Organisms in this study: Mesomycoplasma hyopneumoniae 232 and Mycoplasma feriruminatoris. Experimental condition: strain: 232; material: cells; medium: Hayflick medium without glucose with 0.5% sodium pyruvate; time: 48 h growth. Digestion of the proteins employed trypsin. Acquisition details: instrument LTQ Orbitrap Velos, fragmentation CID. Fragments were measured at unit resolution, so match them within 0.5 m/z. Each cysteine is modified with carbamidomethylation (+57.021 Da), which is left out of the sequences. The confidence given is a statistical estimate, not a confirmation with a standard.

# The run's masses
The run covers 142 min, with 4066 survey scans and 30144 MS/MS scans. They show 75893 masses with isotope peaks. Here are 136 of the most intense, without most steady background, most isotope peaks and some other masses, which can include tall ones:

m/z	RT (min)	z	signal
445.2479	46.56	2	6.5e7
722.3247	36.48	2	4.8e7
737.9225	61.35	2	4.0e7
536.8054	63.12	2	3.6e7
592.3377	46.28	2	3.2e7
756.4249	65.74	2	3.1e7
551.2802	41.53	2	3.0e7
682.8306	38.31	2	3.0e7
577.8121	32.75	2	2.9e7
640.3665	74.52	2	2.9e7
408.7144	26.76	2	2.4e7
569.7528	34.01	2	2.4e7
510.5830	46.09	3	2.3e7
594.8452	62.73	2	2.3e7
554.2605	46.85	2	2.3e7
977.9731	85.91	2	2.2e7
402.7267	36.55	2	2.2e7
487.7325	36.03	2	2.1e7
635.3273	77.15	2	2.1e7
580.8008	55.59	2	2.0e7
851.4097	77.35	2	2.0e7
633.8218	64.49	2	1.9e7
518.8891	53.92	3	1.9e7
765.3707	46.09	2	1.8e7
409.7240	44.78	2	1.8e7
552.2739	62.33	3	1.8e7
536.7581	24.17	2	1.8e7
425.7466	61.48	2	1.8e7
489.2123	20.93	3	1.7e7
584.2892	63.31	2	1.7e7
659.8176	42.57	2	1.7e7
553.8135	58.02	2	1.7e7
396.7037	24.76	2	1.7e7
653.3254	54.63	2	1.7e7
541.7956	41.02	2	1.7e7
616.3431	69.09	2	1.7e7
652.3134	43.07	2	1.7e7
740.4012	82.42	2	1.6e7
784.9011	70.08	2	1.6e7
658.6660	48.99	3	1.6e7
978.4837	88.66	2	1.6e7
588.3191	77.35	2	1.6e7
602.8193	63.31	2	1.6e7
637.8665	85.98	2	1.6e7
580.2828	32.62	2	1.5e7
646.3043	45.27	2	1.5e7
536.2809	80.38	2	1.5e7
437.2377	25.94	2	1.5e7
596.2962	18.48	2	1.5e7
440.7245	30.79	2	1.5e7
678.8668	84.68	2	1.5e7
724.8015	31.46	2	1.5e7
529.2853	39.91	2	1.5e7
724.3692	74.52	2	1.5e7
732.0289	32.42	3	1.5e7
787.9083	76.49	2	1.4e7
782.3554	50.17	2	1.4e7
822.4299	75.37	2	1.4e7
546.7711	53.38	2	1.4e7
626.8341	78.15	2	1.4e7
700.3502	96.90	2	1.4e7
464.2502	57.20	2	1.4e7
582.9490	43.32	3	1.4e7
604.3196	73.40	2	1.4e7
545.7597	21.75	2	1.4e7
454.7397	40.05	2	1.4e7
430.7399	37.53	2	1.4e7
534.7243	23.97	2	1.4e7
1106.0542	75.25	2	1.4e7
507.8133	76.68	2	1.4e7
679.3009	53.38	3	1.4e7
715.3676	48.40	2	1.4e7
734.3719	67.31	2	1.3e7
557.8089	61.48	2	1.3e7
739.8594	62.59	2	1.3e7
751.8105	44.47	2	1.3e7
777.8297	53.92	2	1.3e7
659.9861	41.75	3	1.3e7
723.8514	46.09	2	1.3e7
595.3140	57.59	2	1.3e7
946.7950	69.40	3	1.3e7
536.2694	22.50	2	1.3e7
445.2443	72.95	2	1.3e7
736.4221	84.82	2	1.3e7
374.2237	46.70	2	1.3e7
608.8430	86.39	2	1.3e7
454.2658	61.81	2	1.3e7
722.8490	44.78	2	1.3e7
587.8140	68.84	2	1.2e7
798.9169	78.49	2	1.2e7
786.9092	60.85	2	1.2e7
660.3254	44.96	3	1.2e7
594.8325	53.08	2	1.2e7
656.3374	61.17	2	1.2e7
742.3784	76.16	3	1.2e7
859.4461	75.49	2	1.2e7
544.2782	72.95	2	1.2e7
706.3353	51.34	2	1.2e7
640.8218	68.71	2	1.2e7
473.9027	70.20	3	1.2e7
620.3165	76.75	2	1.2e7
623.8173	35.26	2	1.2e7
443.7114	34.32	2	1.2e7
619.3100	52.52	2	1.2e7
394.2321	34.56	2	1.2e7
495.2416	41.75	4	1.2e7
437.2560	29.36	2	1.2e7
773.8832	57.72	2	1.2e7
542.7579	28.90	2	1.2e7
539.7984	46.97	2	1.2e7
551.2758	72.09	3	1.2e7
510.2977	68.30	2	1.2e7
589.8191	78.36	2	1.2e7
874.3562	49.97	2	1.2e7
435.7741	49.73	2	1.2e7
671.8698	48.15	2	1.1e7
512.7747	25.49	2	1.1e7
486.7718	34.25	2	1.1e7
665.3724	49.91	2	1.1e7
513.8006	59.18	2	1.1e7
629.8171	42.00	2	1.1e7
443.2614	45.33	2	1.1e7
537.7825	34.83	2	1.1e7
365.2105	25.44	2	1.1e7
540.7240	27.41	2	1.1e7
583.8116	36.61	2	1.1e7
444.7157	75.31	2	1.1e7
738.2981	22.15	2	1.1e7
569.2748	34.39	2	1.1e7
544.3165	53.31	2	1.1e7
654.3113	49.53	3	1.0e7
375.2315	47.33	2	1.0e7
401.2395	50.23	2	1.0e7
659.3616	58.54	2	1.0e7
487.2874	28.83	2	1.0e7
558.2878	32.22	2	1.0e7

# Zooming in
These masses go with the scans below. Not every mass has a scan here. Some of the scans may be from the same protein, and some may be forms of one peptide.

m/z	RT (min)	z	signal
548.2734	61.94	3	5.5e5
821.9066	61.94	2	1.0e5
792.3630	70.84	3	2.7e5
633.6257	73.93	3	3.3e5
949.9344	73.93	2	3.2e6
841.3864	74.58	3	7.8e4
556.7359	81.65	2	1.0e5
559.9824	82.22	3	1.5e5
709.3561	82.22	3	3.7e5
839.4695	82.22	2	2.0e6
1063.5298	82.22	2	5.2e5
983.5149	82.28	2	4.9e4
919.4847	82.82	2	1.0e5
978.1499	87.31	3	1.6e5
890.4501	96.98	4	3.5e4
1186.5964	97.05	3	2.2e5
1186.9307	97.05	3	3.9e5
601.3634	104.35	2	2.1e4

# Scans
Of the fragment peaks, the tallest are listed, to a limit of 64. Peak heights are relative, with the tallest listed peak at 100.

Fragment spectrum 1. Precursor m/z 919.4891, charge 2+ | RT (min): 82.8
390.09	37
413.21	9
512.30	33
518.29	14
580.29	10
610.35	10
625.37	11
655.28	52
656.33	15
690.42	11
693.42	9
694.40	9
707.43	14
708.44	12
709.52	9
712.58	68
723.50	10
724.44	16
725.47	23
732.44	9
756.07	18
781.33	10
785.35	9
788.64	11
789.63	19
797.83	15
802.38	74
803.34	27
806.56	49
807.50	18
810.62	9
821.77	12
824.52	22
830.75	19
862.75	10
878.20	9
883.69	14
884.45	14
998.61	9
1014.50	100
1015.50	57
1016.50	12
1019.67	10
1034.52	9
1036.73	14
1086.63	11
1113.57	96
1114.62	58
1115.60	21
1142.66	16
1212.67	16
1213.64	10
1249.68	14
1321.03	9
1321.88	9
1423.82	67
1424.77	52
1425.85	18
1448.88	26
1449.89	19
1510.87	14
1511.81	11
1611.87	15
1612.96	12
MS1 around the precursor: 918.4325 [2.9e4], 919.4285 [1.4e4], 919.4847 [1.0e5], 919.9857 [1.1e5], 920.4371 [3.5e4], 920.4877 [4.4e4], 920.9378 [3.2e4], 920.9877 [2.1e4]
Explained peaks: 390.09: y3 +PNC, 518.29: y4 +Q, 655.28: y5 +H, 802.38: y6 +F, 1014.50: y8 +IV, 1113.57: y9 +V, 1212.67: y10 +V, 1423.82: y12 +PN, 712.58: y12++, 1510.87: y13 +S, 756.07: y13++, 1611.87: y14 +T, 806.56: y14++, 512.30: b5, 725.47: b7 +NV, 824.52: b8 +V, 1036.73: b10 +IV, 1448.88: b13 +FHQ, 785.35: y6-NH3, 884.45: y7-NH3, 707.43: b7-H2O, 1019.67: b10-NH3, 656.33: y5 isotope, 803.34: y6 isotope, 1015.50: y8 isotope, 1114.62: y9 isotope, 1213.64: y10 isotope, 1424.77: y12 isotope, 1449.89: b13 isotope, 1511.81: y13 isotope, 1612.96: y14 isotope
Hits: {"ILTSPNVVIVFHQPNC": "99%"}
From: Thioredoxin (trxA, Q600Q8, Mesomycoplasma hyopneumoniae)

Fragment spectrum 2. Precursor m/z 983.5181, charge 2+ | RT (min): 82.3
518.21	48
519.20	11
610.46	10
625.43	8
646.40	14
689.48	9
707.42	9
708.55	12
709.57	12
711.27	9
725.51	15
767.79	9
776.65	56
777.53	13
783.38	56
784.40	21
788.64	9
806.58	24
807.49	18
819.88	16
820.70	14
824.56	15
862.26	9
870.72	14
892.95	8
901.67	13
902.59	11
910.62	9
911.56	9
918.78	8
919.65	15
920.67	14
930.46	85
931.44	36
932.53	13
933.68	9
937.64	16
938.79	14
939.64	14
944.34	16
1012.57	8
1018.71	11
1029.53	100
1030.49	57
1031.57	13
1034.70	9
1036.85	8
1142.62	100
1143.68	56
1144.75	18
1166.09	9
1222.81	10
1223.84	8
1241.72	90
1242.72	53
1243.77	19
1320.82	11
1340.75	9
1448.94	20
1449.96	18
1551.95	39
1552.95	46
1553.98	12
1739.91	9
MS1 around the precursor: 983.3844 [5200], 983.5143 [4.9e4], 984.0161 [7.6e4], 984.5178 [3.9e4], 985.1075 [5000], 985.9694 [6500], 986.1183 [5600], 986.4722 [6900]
Relative to scan 1, this peptide measures about 128.06 Da heavier. The peaks in common include scan 1's b7, b8, b10 and b13. Shifted by that mass: scan 1's y3 to 518.21 (y5 here), y4 to 646.40 (y6 here), y5 to 783.38 (y7 here), y6 to 930.46 (y8 here), y8 to 1142.62 (y10 here).
Explained peaks: 518.21: y5, 646.40: y6 +Q, 783.38: y7 +H, 930.46: y8 +F, 1029.53: y9 +V, 1142.62: y10 +I, 1241.72: y11 +V, 1340.75: y12 +V, 1551.95: y14 +PN, 776.65: y14++, 819.88: y15++ +S, 1739.91: y16 +T, 870.72: y16++, 725.51: b7, 824.56: b8 +V, 937.64: b9 +I, 1036.85: b10 +V, 1320.82: b12 +FH, 1448.94: b13 +Q, 910.62: b16++ +PNC, 707.42: b7-H2O, 708.55: b7-NH3, 806.58: b8-H2O, 919.65: b9-H2O, 1018.71: b10-H2O, 519.20: y5 isotope, 784.40: y7 isotope, 931.44: y8 isotope, 1030.49: y9 isotope, 1143.68: y10 isotope, 1242.72: y11 isotope, 1449.96: b13 isotope, 1552.95: y14 isotope
Hits: {"ILTSPNVVIVFHQPNCGA": "99%"}
From: Thioredoxin (trxA, Q600Q8, Mesomycoplasma hyopneumoniae)

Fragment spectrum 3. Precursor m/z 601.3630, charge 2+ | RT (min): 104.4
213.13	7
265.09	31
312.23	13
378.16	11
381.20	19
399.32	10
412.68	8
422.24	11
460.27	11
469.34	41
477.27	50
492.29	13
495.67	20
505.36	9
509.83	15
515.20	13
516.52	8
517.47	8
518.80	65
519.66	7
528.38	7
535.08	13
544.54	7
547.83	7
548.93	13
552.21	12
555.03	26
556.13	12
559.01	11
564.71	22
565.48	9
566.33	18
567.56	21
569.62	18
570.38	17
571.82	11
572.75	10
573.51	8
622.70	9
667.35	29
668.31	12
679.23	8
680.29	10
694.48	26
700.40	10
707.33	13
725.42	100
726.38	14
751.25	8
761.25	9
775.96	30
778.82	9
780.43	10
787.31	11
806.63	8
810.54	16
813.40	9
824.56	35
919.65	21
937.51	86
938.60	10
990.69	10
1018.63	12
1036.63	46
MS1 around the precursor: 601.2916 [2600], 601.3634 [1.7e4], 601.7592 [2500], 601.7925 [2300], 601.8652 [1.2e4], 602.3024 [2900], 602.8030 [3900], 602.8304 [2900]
Relative to scan 1, the neutral mass is about 636.25 Da lighter. Shared peaks include that scan's b7, b8 and b10. Shifted by that mass: that scan's y8 to 378.16 (y3 here), y9 to 477.27 (y4 here), y12 to 787.31 (y7 here).
Explained peaks: 265.09: y2 +VF, 378.16: y3 +I, 477.27: y4 +V, 787.31: y7 +PNV, 725.42: b7, 824.56: b8 +V, 937.51: b9 +I, 1036.63: b10 +V, 707.33: b7-H2O, 1018.63: b10-H2O, 726.38: b7 isotope, 938.60: b9 isotope
Hits: {"ILTSPNVVIVF": "99%"}
From: Thioredoxin (trxA, Q600Q8, Mesomycoplasma hyopneumoniae)

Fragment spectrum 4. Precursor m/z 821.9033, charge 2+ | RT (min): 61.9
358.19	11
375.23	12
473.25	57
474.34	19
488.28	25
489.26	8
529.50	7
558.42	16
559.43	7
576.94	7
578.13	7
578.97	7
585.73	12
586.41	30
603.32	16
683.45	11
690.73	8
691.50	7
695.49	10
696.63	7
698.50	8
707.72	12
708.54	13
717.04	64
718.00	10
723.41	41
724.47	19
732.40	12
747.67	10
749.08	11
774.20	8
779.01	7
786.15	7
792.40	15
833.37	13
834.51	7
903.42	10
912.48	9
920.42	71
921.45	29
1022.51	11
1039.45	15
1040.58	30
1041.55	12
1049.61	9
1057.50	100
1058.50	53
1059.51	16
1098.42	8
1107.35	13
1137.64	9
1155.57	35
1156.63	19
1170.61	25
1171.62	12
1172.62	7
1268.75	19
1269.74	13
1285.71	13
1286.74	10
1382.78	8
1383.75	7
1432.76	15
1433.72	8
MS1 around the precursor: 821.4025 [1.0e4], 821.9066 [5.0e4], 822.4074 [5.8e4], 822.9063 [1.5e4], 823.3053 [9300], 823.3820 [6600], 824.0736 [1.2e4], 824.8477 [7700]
Explained peaks: 375.23: y3 +NNK, 488.28: y4 +I, 603.32: y5 +D, 732.40: y6 +E, 833.37: y7 +T, 920.42: y8 +S, 1057.50: y9 +H, 529.50: y9++, 1170.61: y10 +I, 585.73: y10++, 1285.71: y11 +D, 1432.76: y12 +F, 717.04: y12++, 358.19: b3 +PIF, 473.25: b4 +D, 586.41: b5 +I, 723.41: b6 +H, 1040.58: b9 +STE, 1155.57: b10 +D, 1382.78: b12 +IN, 749.08: b13++ +N, 903.42: y8-NH3, 576.94: y10-H2O++, 792.40: b7-H2O, 1022.51: b9-H2O, 1137.64: b10-H2O, 558.42: a5, 695.49: a6, 474.34: b4 isotope, 489.26: y4 isotope, 724.47: b6 isotope, 834.51: y7 isotope, 921.45: y8 isotope, 1041.55: b9 isotope, 1058.50: y9 isotope, 1156.63: b10 isotope, 1171.62: y10 isotope, 1286.74: y11 isotope, 1383.75: b12 isotope, 1433.72: y12 isotope
Hits: {"PIFDIHSTEDINNK": "90%"}
From: Thioredoxin (trxA, Q600Q8, Mesomycoplasma hyopneumoniae)

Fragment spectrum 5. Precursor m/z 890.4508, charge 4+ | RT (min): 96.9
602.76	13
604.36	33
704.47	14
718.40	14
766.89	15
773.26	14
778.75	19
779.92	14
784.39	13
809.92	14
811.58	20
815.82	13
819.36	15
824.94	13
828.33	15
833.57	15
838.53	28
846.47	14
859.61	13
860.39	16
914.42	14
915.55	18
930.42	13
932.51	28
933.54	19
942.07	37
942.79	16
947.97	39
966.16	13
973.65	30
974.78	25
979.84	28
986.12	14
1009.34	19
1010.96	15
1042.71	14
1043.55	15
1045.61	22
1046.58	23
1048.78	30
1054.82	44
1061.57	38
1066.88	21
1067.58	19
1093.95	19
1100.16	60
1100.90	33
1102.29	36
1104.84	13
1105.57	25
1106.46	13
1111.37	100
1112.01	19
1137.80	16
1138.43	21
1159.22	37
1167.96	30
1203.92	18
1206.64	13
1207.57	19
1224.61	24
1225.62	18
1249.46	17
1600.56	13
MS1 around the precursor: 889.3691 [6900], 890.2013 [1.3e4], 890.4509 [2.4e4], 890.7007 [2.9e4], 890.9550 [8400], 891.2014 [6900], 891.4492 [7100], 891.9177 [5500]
Explained peaks: 604.36: y5, 932.51: y8 +NTI, 1061.57: y9 +E, 1224.61: y10 +Y, 1048.78: y27+++, 1054.82: b19++, 1167.96: b21++ +IL, 1249.46: b22++ +Y, 915.55: y8-NH3, 1043.55: y9-H2O, 1206.64: y10-H2O, 1207.57: y10-NH3, 1045.61: b19-H2O++, 1102.29: b20-H2O++, 1111.37: b20++ or y29+++, 933.54: y8 isotope, 1225.62: y10 isotope
Hits: {"ILTSPNVVIVFHQPNCGACILYENTIDEVNK isolated at M+1": "75%", "ILTSPNVVIVFHQPN[Deamidated]CGACILYENTIDEVNK": "10%"}
A deamidated peptide is hard to tell from a heavier isotope of the unmodified one.
From: Thioredoxin (trxA, Q600Q8, Mesomycoplasma hyopneumoniae)

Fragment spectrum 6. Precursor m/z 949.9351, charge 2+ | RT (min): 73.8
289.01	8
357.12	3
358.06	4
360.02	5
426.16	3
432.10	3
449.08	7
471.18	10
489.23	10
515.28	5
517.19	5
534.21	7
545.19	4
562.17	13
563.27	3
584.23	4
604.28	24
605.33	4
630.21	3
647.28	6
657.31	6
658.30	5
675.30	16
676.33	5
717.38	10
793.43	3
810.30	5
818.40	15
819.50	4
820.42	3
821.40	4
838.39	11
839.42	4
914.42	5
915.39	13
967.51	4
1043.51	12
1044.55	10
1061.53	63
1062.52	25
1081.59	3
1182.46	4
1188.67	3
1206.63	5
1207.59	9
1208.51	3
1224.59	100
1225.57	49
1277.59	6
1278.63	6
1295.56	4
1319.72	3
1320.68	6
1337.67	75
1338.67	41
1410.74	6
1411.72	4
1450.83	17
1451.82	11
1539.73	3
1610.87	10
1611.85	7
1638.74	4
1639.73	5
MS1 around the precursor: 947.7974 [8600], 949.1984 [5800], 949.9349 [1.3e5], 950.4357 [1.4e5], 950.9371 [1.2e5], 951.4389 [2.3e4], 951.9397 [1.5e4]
Explained peaks: 489.23: y4, 604.28: y5 +D, 717.38: y6 +I, 818.40: y7 +T, 1061.53: y9 +EN, 1224.59: y10 +Y, 1337.67: y11 +L, 1450.83: y12 +I, 1610.87: y13 +C, 289.01: b3 +CGA, 449.08: b4 +C, 562.17: b5 +I, 675.30: b6 +L, 838.39: b7 +Y, 967.51: b8 +E, 1081.59: b9 +N, 1182.46: b10 +T, 1295.56: b11 +I, 1410.74: b12 +D, 1539.73: b13 +E, 1638.74: b14 +V, 471.18: y4-H2O, 914.42: y8-H2O, 915.39: y8-NH3, 1043.51: y9-H2O, 1206.63: y10-H2O, 1207.59: y10-NH3, 1319.72: y11-H2O, 1320.68: y11-NH3, 432.10: b4-NH3, 545.19: b5-NH3, 657.31: b6-H2O, 1277.59: b11-H2O, 534.21: a5, 647.28: a6, 810.30: a7, 563.27: b5 isotope, 605.33: y5 isotope, 676.33: b6 isotope, 819.50: y7 isotope, 839.42: b7 isotope, 1062.52: y9 isotope, 1208.51: y10-NH3 isotope, 1225.57: y10 isotope, 1338.67: y11 isotope, 1411.72: b12 isotope, 1451.82: y12 isotope, 1611.85: y13 isotope, 1639.73: b14 isotope
Hits: {"CGACILYENTIDEVNK": "99%"}
From: Thioredoxin (trxA, Q600Q8, Mesomycoplasma hyopneumoniae)

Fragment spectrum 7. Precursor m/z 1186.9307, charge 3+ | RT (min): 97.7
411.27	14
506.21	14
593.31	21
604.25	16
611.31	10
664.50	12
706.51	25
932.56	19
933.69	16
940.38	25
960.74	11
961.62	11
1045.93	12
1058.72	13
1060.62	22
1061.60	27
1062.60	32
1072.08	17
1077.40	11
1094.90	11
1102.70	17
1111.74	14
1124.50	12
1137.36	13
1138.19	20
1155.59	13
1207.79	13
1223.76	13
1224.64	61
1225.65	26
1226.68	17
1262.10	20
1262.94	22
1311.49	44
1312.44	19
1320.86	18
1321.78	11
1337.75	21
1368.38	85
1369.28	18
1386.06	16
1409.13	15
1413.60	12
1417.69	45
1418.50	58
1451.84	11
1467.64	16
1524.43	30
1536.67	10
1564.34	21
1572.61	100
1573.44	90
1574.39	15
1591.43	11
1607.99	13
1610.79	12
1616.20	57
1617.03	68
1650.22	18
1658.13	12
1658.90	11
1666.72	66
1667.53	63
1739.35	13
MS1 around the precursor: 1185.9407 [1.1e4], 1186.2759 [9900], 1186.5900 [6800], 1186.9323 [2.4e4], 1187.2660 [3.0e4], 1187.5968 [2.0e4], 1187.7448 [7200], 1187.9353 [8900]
Relative to scan 2, the neutral mass is about 1592.75 Da heavier. Shared peaks include scan 2's b12. Moved by the same mass, divided by the ion's charge: that scan's y14++ to 1572.61 (y27++ here), y15++ to 1616.20 (y28++ here), y16++ to 1666.72 (y29++ here).
Explained peaks: 604.25: y5, 932.56: y8 +NTI, 1061.60: y9 +E, 1224.64: y10 +Y, 1337.75: y11 +L, 1610.79: y13 +CI, 1262.10: y21++, 1311.49: y22++ +V, 1368.38: y23++ +I, 1417.69: y24++ +V, 1467.64: y25++ +V, 1524.43: y26++ +N, 1572.61: y27++ +P, 1616.20: y28++ +S, 1666.72: y29++ +T, 1320.86: b12, 1650.22: b29++, 1102.70: b20-H2O++, 1591.43: b28-H2O++, 1225.65: y10 isotope, 1321.78: b12 isotope
Hits: {"ILTSPNVVIVFHQPN[Deamidated]CGACILYENTIDEVNK": "65%", "ILTSPNVVIVFHQ[Deamidated]PNCGACILYENTIDEVNK": "20%"}
Localization is not certain.
From: Thioredoxin (trxA, Q600Q8, Mesomycoplasma hyopneumoniae)

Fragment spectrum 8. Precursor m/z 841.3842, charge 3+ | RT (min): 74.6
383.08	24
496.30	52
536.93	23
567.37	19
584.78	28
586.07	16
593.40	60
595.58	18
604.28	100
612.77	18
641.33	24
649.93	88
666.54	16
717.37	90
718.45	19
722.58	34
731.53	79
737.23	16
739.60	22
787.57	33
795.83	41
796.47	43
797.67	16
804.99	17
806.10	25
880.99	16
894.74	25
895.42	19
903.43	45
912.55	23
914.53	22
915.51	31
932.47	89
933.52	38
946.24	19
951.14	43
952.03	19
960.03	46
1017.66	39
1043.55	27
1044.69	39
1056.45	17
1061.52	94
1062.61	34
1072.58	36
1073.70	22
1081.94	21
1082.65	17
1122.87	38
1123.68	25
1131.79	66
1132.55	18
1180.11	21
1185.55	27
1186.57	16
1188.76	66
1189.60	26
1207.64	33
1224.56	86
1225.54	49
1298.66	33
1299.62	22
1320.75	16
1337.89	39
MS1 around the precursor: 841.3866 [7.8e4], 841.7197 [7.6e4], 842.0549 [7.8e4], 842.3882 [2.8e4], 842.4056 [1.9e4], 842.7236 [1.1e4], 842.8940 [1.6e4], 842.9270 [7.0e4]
Compared with scan 6, this peptide measures about 623.28 Da heavier. Recurring here: that scan's y5, y6, y9 and y10. Moved by the same mass: scan 6's b5 to 1185.55 (b10 here), b6 to 1298.66 (b11 here).
Explained peaks: 604.28: y5, 717.37: y6 +I, 932.47: y8 +NT, 1061.52: y9 +E, 1224.56: y10 +Y, 612.77: y10++, 806.10: y13++ +CIL, 536.93: b9++, 1185.55: b10 +I, 593.40: b10++, 1298.66: b11 +L, 649.93: b11++, 731.53: b12++ +Y, 795.83: b13++ +E, 903.43: b15++ +NT, 960.03: b16++ +I, 1017.66: b17++ +D, 1081.94: b18++ +E, 1131.79: b19++ +V, 1188.76: b20++ +N, 914.53: y8-H2O, 1043.55: y9-H2O, 718.45: y6 isotope, 933.52: y8 isotope, 1062.61: y9 isotope, 1186.57: b10 isotope, 1225.54: y10 isotope, 1299.62: b11 isotope
Hits: {"FHQPNCGACILYENTIDEVNK": "99%"}
From: Thioredoxin (trxA, Q600Q8, Mesomycoplasma hyopneumoniae)

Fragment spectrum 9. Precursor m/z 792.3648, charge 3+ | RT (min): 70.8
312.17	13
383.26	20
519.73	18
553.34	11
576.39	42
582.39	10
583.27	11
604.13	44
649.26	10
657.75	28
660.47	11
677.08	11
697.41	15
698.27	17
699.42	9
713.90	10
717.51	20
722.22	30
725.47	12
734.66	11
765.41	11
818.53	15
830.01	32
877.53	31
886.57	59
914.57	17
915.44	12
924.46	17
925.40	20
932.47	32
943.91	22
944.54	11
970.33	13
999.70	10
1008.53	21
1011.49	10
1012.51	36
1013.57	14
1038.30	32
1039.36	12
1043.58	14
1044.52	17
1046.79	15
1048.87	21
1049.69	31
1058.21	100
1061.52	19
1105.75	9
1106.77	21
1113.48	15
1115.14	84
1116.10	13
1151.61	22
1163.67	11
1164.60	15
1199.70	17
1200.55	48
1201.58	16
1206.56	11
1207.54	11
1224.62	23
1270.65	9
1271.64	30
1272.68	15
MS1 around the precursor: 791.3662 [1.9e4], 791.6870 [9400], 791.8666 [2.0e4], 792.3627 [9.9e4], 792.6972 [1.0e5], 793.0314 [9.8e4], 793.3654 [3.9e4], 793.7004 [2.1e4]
Compared with scan 8, this peptide measures about 147.06 Da lighter. The peaks in common include that scan's y5, y6, y8, y9 and y10. Shifted by that mass, divided by the ion's charge: scan 8's b10 to 1038.30 (b9 here), b10++ to 519.73 (b9++ here), b11 to 1151.61 (b10 here), b11++ to 576.39 (b10++ here), b12++ to 657.75 (b11++ here).
Explained peaks: 604.13: y5, 717.51: y6 +I, 818.53: y7 +T, 932.47: y8 +N, 1061.52: y9 +E, 1224.62: y10 +Y, 765.41: b7, 383.26: b7++, 925.40: b8 +C, 1038.30: b9 +I, 519.73: b9++, 1151.61: b10 +L, 576.39: b10++, 657.75: b11++ +Y, 722.22: b12++ +E, 830.01: b14++ +NT, 886.57: b15++ +I, 943.91: b16++ +D, 1008.53: b17++ +E, 1058.21: b18++ +V, 1115.14: b19++ +N, 914.57: y8-H2O, 1043.58: y9-H2O, 1044.52: y9-NH3, 877.53: b15-H2O++, 999.70: b17-H2O++, 915.44: y8-H2O isotope, 1039.36: b9 isotope
Hits: {"HQPNCGACILYENTIDEVNK": "99%"}
From: Thioredoxin (trxA, Q600Q8, Mesomycoplasma hyopneumoniae)

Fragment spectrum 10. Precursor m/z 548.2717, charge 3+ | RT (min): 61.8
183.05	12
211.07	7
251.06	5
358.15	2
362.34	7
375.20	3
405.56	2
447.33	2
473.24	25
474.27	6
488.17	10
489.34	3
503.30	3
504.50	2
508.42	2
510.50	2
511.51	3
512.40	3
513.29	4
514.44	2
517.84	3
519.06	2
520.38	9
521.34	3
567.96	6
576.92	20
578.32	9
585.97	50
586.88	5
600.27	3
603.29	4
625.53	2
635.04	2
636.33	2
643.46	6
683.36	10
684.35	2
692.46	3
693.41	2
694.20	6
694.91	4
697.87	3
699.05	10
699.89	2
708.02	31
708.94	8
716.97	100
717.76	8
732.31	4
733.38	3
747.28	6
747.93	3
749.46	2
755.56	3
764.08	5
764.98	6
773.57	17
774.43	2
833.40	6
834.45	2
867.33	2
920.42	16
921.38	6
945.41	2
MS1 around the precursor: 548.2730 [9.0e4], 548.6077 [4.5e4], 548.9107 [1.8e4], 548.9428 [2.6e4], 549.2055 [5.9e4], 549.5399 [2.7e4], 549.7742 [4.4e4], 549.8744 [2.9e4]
Same neutral mass as scan 4, at another charge and at about the same time. The peaks in common include that scan's y3, y4, y5, y6, y7, y8, y10++ and y12++.
Explained peaks: 375.20: y3 +NNK, 488.17: y4 +I, 603.29: y5 +D, 732.31: y6 +E, 833.40: y7 +T, 920.42: y8 +S, 585.97: y10++ +IH, 643.46: y11++ +D, 716.97: y12++ +F, 773.57: y13++ +I, 211.07: b2 +PI, 473.24: b4 +FD, 578.32: b10++, 520.38: y9-H2O++, 576.92: y10-H2O++, 708.02: y12-H2O++, 183.05: a2, 474.27: b4 isotope, 489.34: y4 isotope, 834.45: y7 isotope, 921.38: y8 isotope
Hits: {"PIFDIHSTEDINNK": "99%"}
From: Thioredoxin (trxA, Q600Q8, Mesomycoplasma hyopneumoniae)

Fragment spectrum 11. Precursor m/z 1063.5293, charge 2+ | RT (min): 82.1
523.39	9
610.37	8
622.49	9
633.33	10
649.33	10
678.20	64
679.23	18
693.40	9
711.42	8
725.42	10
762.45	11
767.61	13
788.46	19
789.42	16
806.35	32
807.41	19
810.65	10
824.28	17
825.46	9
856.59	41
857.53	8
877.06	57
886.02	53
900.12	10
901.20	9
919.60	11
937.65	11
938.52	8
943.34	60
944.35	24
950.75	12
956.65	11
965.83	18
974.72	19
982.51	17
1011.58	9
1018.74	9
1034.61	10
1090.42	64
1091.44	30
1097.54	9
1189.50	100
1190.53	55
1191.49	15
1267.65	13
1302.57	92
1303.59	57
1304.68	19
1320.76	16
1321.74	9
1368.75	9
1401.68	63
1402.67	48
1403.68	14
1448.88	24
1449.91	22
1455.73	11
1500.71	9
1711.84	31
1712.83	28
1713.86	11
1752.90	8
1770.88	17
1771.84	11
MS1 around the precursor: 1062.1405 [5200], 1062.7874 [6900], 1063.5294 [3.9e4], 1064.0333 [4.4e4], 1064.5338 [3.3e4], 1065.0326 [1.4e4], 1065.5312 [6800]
Against scan 2, the neutral mass is about 160.02 Da heavier. The peaks in common include that scan's b7, b9, b12 and b13. Shifted by that mass: that scan's y5 to 678.20 (y6 here), y6 to 806.35 (y7 here), y7 to 943.34 (y8 here), y8 to 1090.42 (y9 here), y9 to 1189.50 (y10 here).
Explained peaks: 678.20: y6, 806.35: y7 +Q, 943.34: y8 +H, 1090.42: y9 +F, 1189.50: y10 +V, 1302.57: y11 +I, 1401.68: y12 +V, 1500.71: y13 +V, 1711.84: y15 +PN, 856.59: y15++, 900.12: y16++ +S, 950.75: y17++ +T, 725.42: b7, 937.65: b9 +VI, 1320.76: b12 +VFH, 1448.88: b13 +Q, 974.72: b18++, 919.60: b9-H2O, 1018.74: b10-H2O, 679.23: y6 isotope, 944.35: y8 isotope, 1091.44: y9 isotope, 1190.53: y10 isotope, 1303.59: y11 isotope, 1321.74: b12 isotope, 1402.67: y12 isotope, 1449.91: b13 isotope, 1712.83: y15 isotope
Hits: {"ILTSPNVVIVFHQPNCGAC": "99%"}
From: Thioredoxin (trxA, Q600Q8, Mesomycoplasma hyopneumoniae)

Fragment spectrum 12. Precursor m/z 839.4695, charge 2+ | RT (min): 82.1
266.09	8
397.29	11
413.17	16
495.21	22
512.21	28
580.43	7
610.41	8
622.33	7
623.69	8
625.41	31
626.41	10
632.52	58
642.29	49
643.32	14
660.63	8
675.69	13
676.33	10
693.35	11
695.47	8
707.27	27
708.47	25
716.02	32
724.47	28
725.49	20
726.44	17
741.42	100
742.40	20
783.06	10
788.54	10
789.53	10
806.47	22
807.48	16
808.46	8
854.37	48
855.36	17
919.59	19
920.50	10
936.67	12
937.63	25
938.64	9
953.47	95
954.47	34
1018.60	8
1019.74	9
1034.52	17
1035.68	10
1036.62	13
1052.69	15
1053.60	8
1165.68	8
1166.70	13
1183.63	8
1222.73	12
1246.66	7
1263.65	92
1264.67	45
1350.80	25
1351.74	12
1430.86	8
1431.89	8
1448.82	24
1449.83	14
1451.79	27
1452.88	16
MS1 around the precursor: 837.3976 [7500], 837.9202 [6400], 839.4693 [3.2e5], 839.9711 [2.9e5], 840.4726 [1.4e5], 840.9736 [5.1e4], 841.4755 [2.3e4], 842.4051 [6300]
Relative to scan 1, this peptide measures about 160.04 Da lighter. The peaks in common include that scan's b5, b10 and b13. Shifted by that mass: that scan's y5 to 495.21 (y4 here), y6 to 642.29 (y5 here), y8 to 854.37 (y7 here), y9 to 953.47 (y8 here), y10 to 1052.69 (y9 here).
Explained peaks: 495.21: y4, 642.29: y5 +F, 741.42: y6 +V, 854.37: y7 +I, 953.47: y8 +V, 1052.69: y9 +V, 1263.65: y11 +PN, 632.52: y11++, 1350.80: y12 +S, 1451.79: y13 +T, 783.06: y14++ +L, 512.21: b5, 937.63: b9, 1036.62: b10 +V, 1183.63: b11 +F, 1448.82: b13 +HQ, 1246.66: y11-NH3, 397.29: b4-H2O, 707.27: b7-H2O, 806.47: b8-H2O, 919.59: b9-H2O, 1018.60: b10-H2O, 1019.74: b10-NH3, 1165.68: b11-H2O, 1430.86: b13-H2O, 1166.70: y10 or b11-NH3, 643.32: y5 isotope, 742.40: y6 isotope, 855.36: y7 isotope, 938.64: b9 isotope, 954.47: y8 isotope, 1053.60: y9 isotope, 1264.67: y11 isotope, 1351.74: y12 isotope, 1449.83: b13 isotope, 1452.88: y13 isotope
Hits: {"ILTSPNVVIVFHQPN": "99%"}
From: Thioredoxin (trxA, Q600Q8, Mesomycoplasma hyopneumoniae)

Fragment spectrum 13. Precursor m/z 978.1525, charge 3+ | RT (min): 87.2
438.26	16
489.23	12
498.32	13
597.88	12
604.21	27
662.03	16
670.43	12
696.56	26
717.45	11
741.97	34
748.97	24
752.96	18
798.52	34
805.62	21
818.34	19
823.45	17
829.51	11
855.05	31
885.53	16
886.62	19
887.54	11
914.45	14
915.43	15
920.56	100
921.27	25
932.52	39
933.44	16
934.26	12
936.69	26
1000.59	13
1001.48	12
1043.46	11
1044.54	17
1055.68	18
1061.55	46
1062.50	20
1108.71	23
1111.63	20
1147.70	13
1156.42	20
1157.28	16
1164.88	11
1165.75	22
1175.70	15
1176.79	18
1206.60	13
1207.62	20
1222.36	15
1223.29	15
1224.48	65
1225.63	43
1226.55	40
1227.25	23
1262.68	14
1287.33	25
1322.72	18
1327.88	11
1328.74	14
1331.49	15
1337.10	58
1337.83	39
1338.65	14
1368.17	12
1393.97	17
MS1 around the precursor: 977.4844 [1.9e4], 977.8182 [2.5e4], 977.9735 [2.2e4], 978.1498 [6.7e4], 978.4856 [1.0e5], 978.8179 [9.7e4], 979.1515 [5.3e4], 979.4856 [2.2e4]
Against scan 8, this peptide measures about 410.30 Da heavier. Shared peaks include scan 8's y5, y6, y8, y9 and y10. Moved by the same mass, divided by the ion's charge: scan 8's b9++ to 741.97 (b13++ here), b10++ to 798.52 (b14++ here), b11++ to 855.05 (b15++ here), b12++ to 936.69 (b16++ here), b15++ to 1108.71 (b19++ here).
Explained peaks: 489.23: y4, 604.21: y5 +D, 717.45: y6 +I, 818.34: y7 +T, 932.52: y8 +N, 1061.55: y9 +E, 1224.48: y10 +Y, 1337.83: y11 +L, 1055.68: y18++, 823.45: b7, 920.56: b8 +P, 597.88: b10++ +NC, 1322.72: b12 +GA, 662.03: b12++, 741.97: b13++ +C, 798.52: b14++ +I, 855.05: b15++ +L, 936.69: b16++ +Y, 1108.71: b19++ +ENT, 1287.33: b22++ +IDE, 1337.10: b23++ +V, 1393.97: b24++ +N, 914.45: y8-H2O, 915.43: y8-NH3, 1043.46: y9-H2O, 1044.54: y9-NH3, 1206.60: y10-H2O, 1207.62: y10-NH3, 1327.88: b23-H2O++, 933.44: y8 isotope, 1062.50: y9 isotope, 1225.63: y10 isotope, 1338.65: y11 isotope
Hits: {"VVIVFHQPNCGACILYENTIDEVNK": "99%"}
From: Thioredoxin (trxA, Q600Q8, Mesomycoplasma hyopneumoniae)

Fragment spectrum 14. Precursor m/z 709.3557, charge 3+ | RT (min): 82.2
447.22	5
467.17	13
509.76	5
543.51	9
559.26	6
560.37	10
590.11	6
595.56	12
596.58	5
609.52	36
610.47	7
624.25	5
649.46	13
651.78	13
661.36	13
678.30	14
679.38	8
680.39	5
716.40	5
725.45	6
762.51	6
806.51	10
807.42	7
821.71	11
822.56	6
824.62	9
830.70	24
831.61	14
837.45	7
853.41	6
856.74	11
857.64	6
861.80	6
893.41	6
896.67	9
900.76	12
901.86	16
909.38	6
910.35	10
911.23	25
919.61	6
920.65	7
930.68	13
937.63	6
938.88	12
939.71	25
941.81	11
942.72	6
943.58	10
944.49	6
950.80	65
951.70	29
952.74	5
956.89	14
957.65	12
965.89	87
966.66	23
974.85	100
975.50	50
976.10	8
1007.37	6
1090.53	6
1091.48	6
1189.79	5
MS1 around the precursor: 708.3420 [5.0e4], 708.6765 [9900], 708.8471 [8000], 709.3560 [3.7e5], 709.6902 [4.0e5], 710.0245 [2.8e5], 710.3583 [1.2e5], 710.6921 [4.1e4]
The same neutral mass as scan 11, at another charge and at about the same time. Recurring here: scan 11's b7, b9, b18++, y6, y8, y9, y15++ and y17++.
Explained peaks: 467.17: y4, 678.30: y6 +PN, 943.58: y8 +HQ, 1090.53: y9 +F, 595.56: y10++ +V, 651.78: y11++ +I, 856.74: y15++, 950.80: y17++ +TS, 725.45: b7, 824.62: b8 +V, 937.63: b9 +I, 830.70: b15++, 910.35: b16++ +C, 938.88: b17++ +G, 974.85: b18++ +A, 919.61: b9-H2O, 661.36: b12++ or y6-NH3, 806.51: b8-H2O or y7, 965.89: b18-H2O++ or b18-NH3++, 679.38: y6 isotope, 944.49: y8 isotope
Hits: {"ILTSPNVVIVFHQPNCGAC": "99%"}
From: Thioredoxin (trxA, Q600Q8, Mesomycoplasma hyopneumoniae)

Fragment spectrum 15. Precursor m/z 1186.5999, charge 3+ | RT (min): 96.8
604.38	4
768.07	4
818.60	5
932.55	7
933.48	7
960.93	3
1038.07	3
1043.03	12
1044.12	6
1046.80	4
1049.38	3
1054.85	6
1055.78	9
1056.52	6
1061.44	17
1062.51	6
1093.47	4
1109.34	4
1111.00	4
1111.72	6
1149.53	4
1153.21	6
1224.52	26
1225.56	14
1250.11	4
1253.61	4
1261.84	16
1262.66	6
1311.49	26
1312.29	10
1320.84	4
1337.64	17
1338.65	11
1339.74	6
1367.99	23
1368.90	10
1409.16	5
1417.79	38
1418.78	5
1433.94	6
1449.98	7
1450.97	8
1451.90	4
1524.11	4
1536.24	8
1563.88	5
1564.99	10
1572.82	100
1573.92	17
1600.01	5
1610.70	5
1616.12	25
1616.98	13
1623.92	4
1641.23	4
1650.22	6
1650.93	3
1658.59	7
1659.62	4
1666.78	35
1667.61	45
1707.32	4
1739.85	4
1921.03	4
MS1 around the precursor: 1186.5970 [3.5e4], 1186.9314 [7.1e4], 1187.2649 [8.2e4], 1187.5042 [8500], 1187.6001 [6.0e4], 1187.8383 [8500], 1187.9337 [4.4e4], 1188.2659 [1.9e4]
Relative to scan 13, this peptide measures about 625.34 Da heavier. The peaks in common include scan 13's y5, y7, y8, y9, y10, y11 and y18++. Shifted by that mass, divided by the ion's charge: that scan's b22++ to 1600.01 (b28++ here).
Explained peaks: 604.38: y5, 818.60: y7 +TI, 932.55: y8 +N, 1061.44: y9 +E, 1224.52: y10 +Y, 1337.64: y11 +L, 1610.70: y13 +CI, 1055.78: y18++, 1261.84: y21++ +FHQ, 1311.49: y22++ +V, 1367.99: y23++ +I, 1616.12: y28++, 1666.78: y29++ +T, 1320.84: b12, 1600.01: b28++, 1062.51: y9 isotope, 1225.56: y10 isotope, 1338.65: y11 isotope
Hits: {"ILTSPNVVIVFHQPNCGACILYENTIDEVNK": "99%"}
From: Thioredoxin (trxA, Q600Q8, Mesomycoplasma hyopneumoniae)

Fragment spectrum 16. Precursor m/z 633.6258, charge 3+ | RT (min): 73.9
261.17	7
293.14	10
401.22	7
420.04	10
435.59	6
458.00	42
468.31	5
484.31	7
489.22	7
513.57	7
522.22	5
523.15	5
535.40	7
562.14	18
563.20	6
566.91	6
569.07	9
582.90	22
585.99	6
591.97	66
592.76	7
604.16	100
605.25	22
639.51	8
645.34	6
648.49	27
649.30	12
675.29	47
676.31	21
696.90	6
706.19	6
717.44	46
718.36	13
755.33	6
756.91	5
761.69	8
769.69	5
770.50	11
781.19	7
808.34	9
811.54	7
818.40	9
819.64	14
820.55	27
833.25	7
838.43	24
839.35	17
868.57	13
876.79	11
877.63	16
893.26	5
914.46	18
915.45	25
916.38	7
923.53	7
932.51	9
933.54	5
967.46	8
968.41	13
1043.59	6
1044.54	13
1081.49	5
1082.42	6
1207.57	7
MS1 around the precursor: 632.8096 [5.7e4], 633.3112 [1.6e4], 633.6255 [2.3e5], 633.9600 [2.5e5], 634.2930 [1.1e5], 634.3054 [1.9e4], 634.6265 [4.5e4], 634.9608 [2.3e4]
The same neutral mass as scan 6, in a different charge state and at about the same time. Recurring here: that scan's b6, b7, b8, b9, y4, y5, y6 and y7.
Explained peaks: 489.22: y4, 604.16: y5 +D, 717.44: y6 +I, 818.40: y7 +T, 932.51: y8 +N, 562.14: b5, 675.29: b6 +L, 838.43: b7 +Y, 967.46: b8 +E, 484.31: b8++, 1081.49: b9 +N, 591.97: b10++ +T, 648.49: b11++ +I, 770.50: b13++ +DE, 876.79: b15++ +VN, 914.46: y8-H2O, 915.45: y8-NH3, 458.00: y8-H2O++, 1044.54: y9-NH3, 1207.57: y10-NH3, 582.90: b10-H2O++, 696.90: b12-H2O++, 563.20: b5 isotope, 605.25: y5 isotope, 676.31: b6 isotope, 718.36: y6 isotope, 916.38: y8-NH3 isotope, 933.54: y8 isotope
Hits: {"CGACILYENTIDEVNK": "99%"}
From: Thioredoxin (trxA, Q600Q8, Mesomycoplasma hyopneumoniae)

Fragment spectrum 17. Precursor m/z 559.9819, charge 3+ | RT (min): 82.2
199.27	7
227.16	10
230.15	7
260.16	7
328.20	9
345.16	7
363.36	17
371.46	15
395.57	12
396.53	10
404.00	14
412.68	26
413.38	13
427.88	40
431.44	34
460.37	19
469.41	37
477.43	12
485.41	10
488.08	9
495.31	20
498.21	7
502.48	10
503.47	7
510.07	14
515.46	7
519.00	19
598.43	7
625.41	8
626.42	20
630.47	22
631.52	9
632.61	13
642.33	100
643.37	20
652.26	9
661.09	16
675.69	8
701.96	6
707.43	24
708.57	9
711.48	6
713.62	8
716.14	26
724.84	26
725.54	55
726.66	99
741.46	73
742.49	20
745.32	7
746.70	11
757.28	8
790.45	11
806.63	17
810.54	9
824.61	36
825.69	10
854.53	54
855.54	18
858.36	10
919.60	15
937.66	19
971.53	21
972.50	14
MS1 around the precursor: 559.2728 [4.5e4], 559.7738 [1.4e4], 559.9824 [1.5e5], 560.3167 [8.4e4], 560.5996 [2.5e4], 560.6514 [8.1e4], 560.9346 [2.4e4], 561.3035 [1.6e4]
Same neutral mass as scan 12, in a different charge state and at about the same time. The peaks in common include that scan's b9, y4, y5, y6, y7 and y11++.
Explained peaks: 230.15: y2 +PN, 495.31: y4 +HQ, 642.33: y5 +F, 741.46: y6 +V, 371.46: y6++, 854.53: y7 +I, 427.88: y7++, 477.43: y8++ +V, 632.61: y11++ +PNV, 726.66: y13++ +TS, 227.16: b2 +IL, 328.20: b3 +T, 626.42: b6 +SPN, 725.54: b7 +V, 363.36: b7++, 824.61: b8 +V, 937.66: b9 +I, 469.41: b9++, 519.00: b10++ +V, 661.09: b12++ +FH, 404.00: b8-H2O++, 919.60: b9-H2O, 460.37: b9-H2O++, 510.07: b10-H2O++, 716.14: b13-H2O++, 199.27: a2, 598.43: a6, 643.37: y5 isotope, 742.49: y6 isotope, 825.69: b8 isotope, 855.54: y7 isotope
Hits: {"ILTSPNVVIVFHQPN": "99%"}
From: Thioredoxin (trxA, Q600Q8, Mesomycoplasma hyopneumoniae)

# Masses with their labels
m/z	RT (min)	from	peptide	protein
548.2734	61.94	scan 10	PIFDIHSTEDINNK	trxA
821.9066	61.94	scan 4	PIFDIHSTEDINNK	trxA
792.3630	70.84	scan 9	HQPNCGACILYENTIDEVNK	trxA
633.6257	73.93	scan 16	CGACILYENTIDEVNK	trxA
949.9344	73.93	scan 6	CGACILYENTIDEVNK	trxA
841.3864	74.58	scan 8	FHQPNCGACILYENTIDEVNK	trxA
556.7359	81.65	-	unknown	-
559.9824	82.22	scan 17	ILTSPNVVIVFHQPN	trxA
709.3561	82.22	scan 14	ILTSPNVVIVFHQPNCGAC	trxA
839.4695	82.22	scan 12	ILTSPNVVIVFHQPN	trxA
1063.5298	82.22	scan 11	ILTSPNVVIVFHQPNCGAC	trxA
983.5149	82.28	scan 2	ILTSPNVVIVFHQPNCGA	trxA
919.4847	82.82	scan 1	ILTSPNVVIVFHQPNC	trxA
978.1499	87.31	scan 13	VVIVFHQPNCGACILYENTIDEVNK	trxA
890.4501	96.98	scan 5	ILTSPNVVIVFHQPNCGACILYENTIDEVNK isolated at M+1 (uncertain)	trxA
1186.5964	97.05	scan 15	ILTSPNVVIVFHQPNCGACILYENTIDEVNK	trxA
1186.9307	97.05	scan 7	ILTSPNVVIVFHQPN[Deamidated]CGACILYENTIDEVNK (site uncertain)	trxA
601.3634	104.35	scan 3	ILTSPNVVIVF	trxA

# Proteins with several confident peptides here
- Scans 1, 2, 3, 4, 5, 6, 7, 8, 9, 10, 11, 12, 13, 14, 15, 16 and 17: 11 peptides of Thioredoxin (trxA, Q600Q8, Mesomycoplasma hyopneumoniae). These scans cover residues 2-46 of its 110 residues.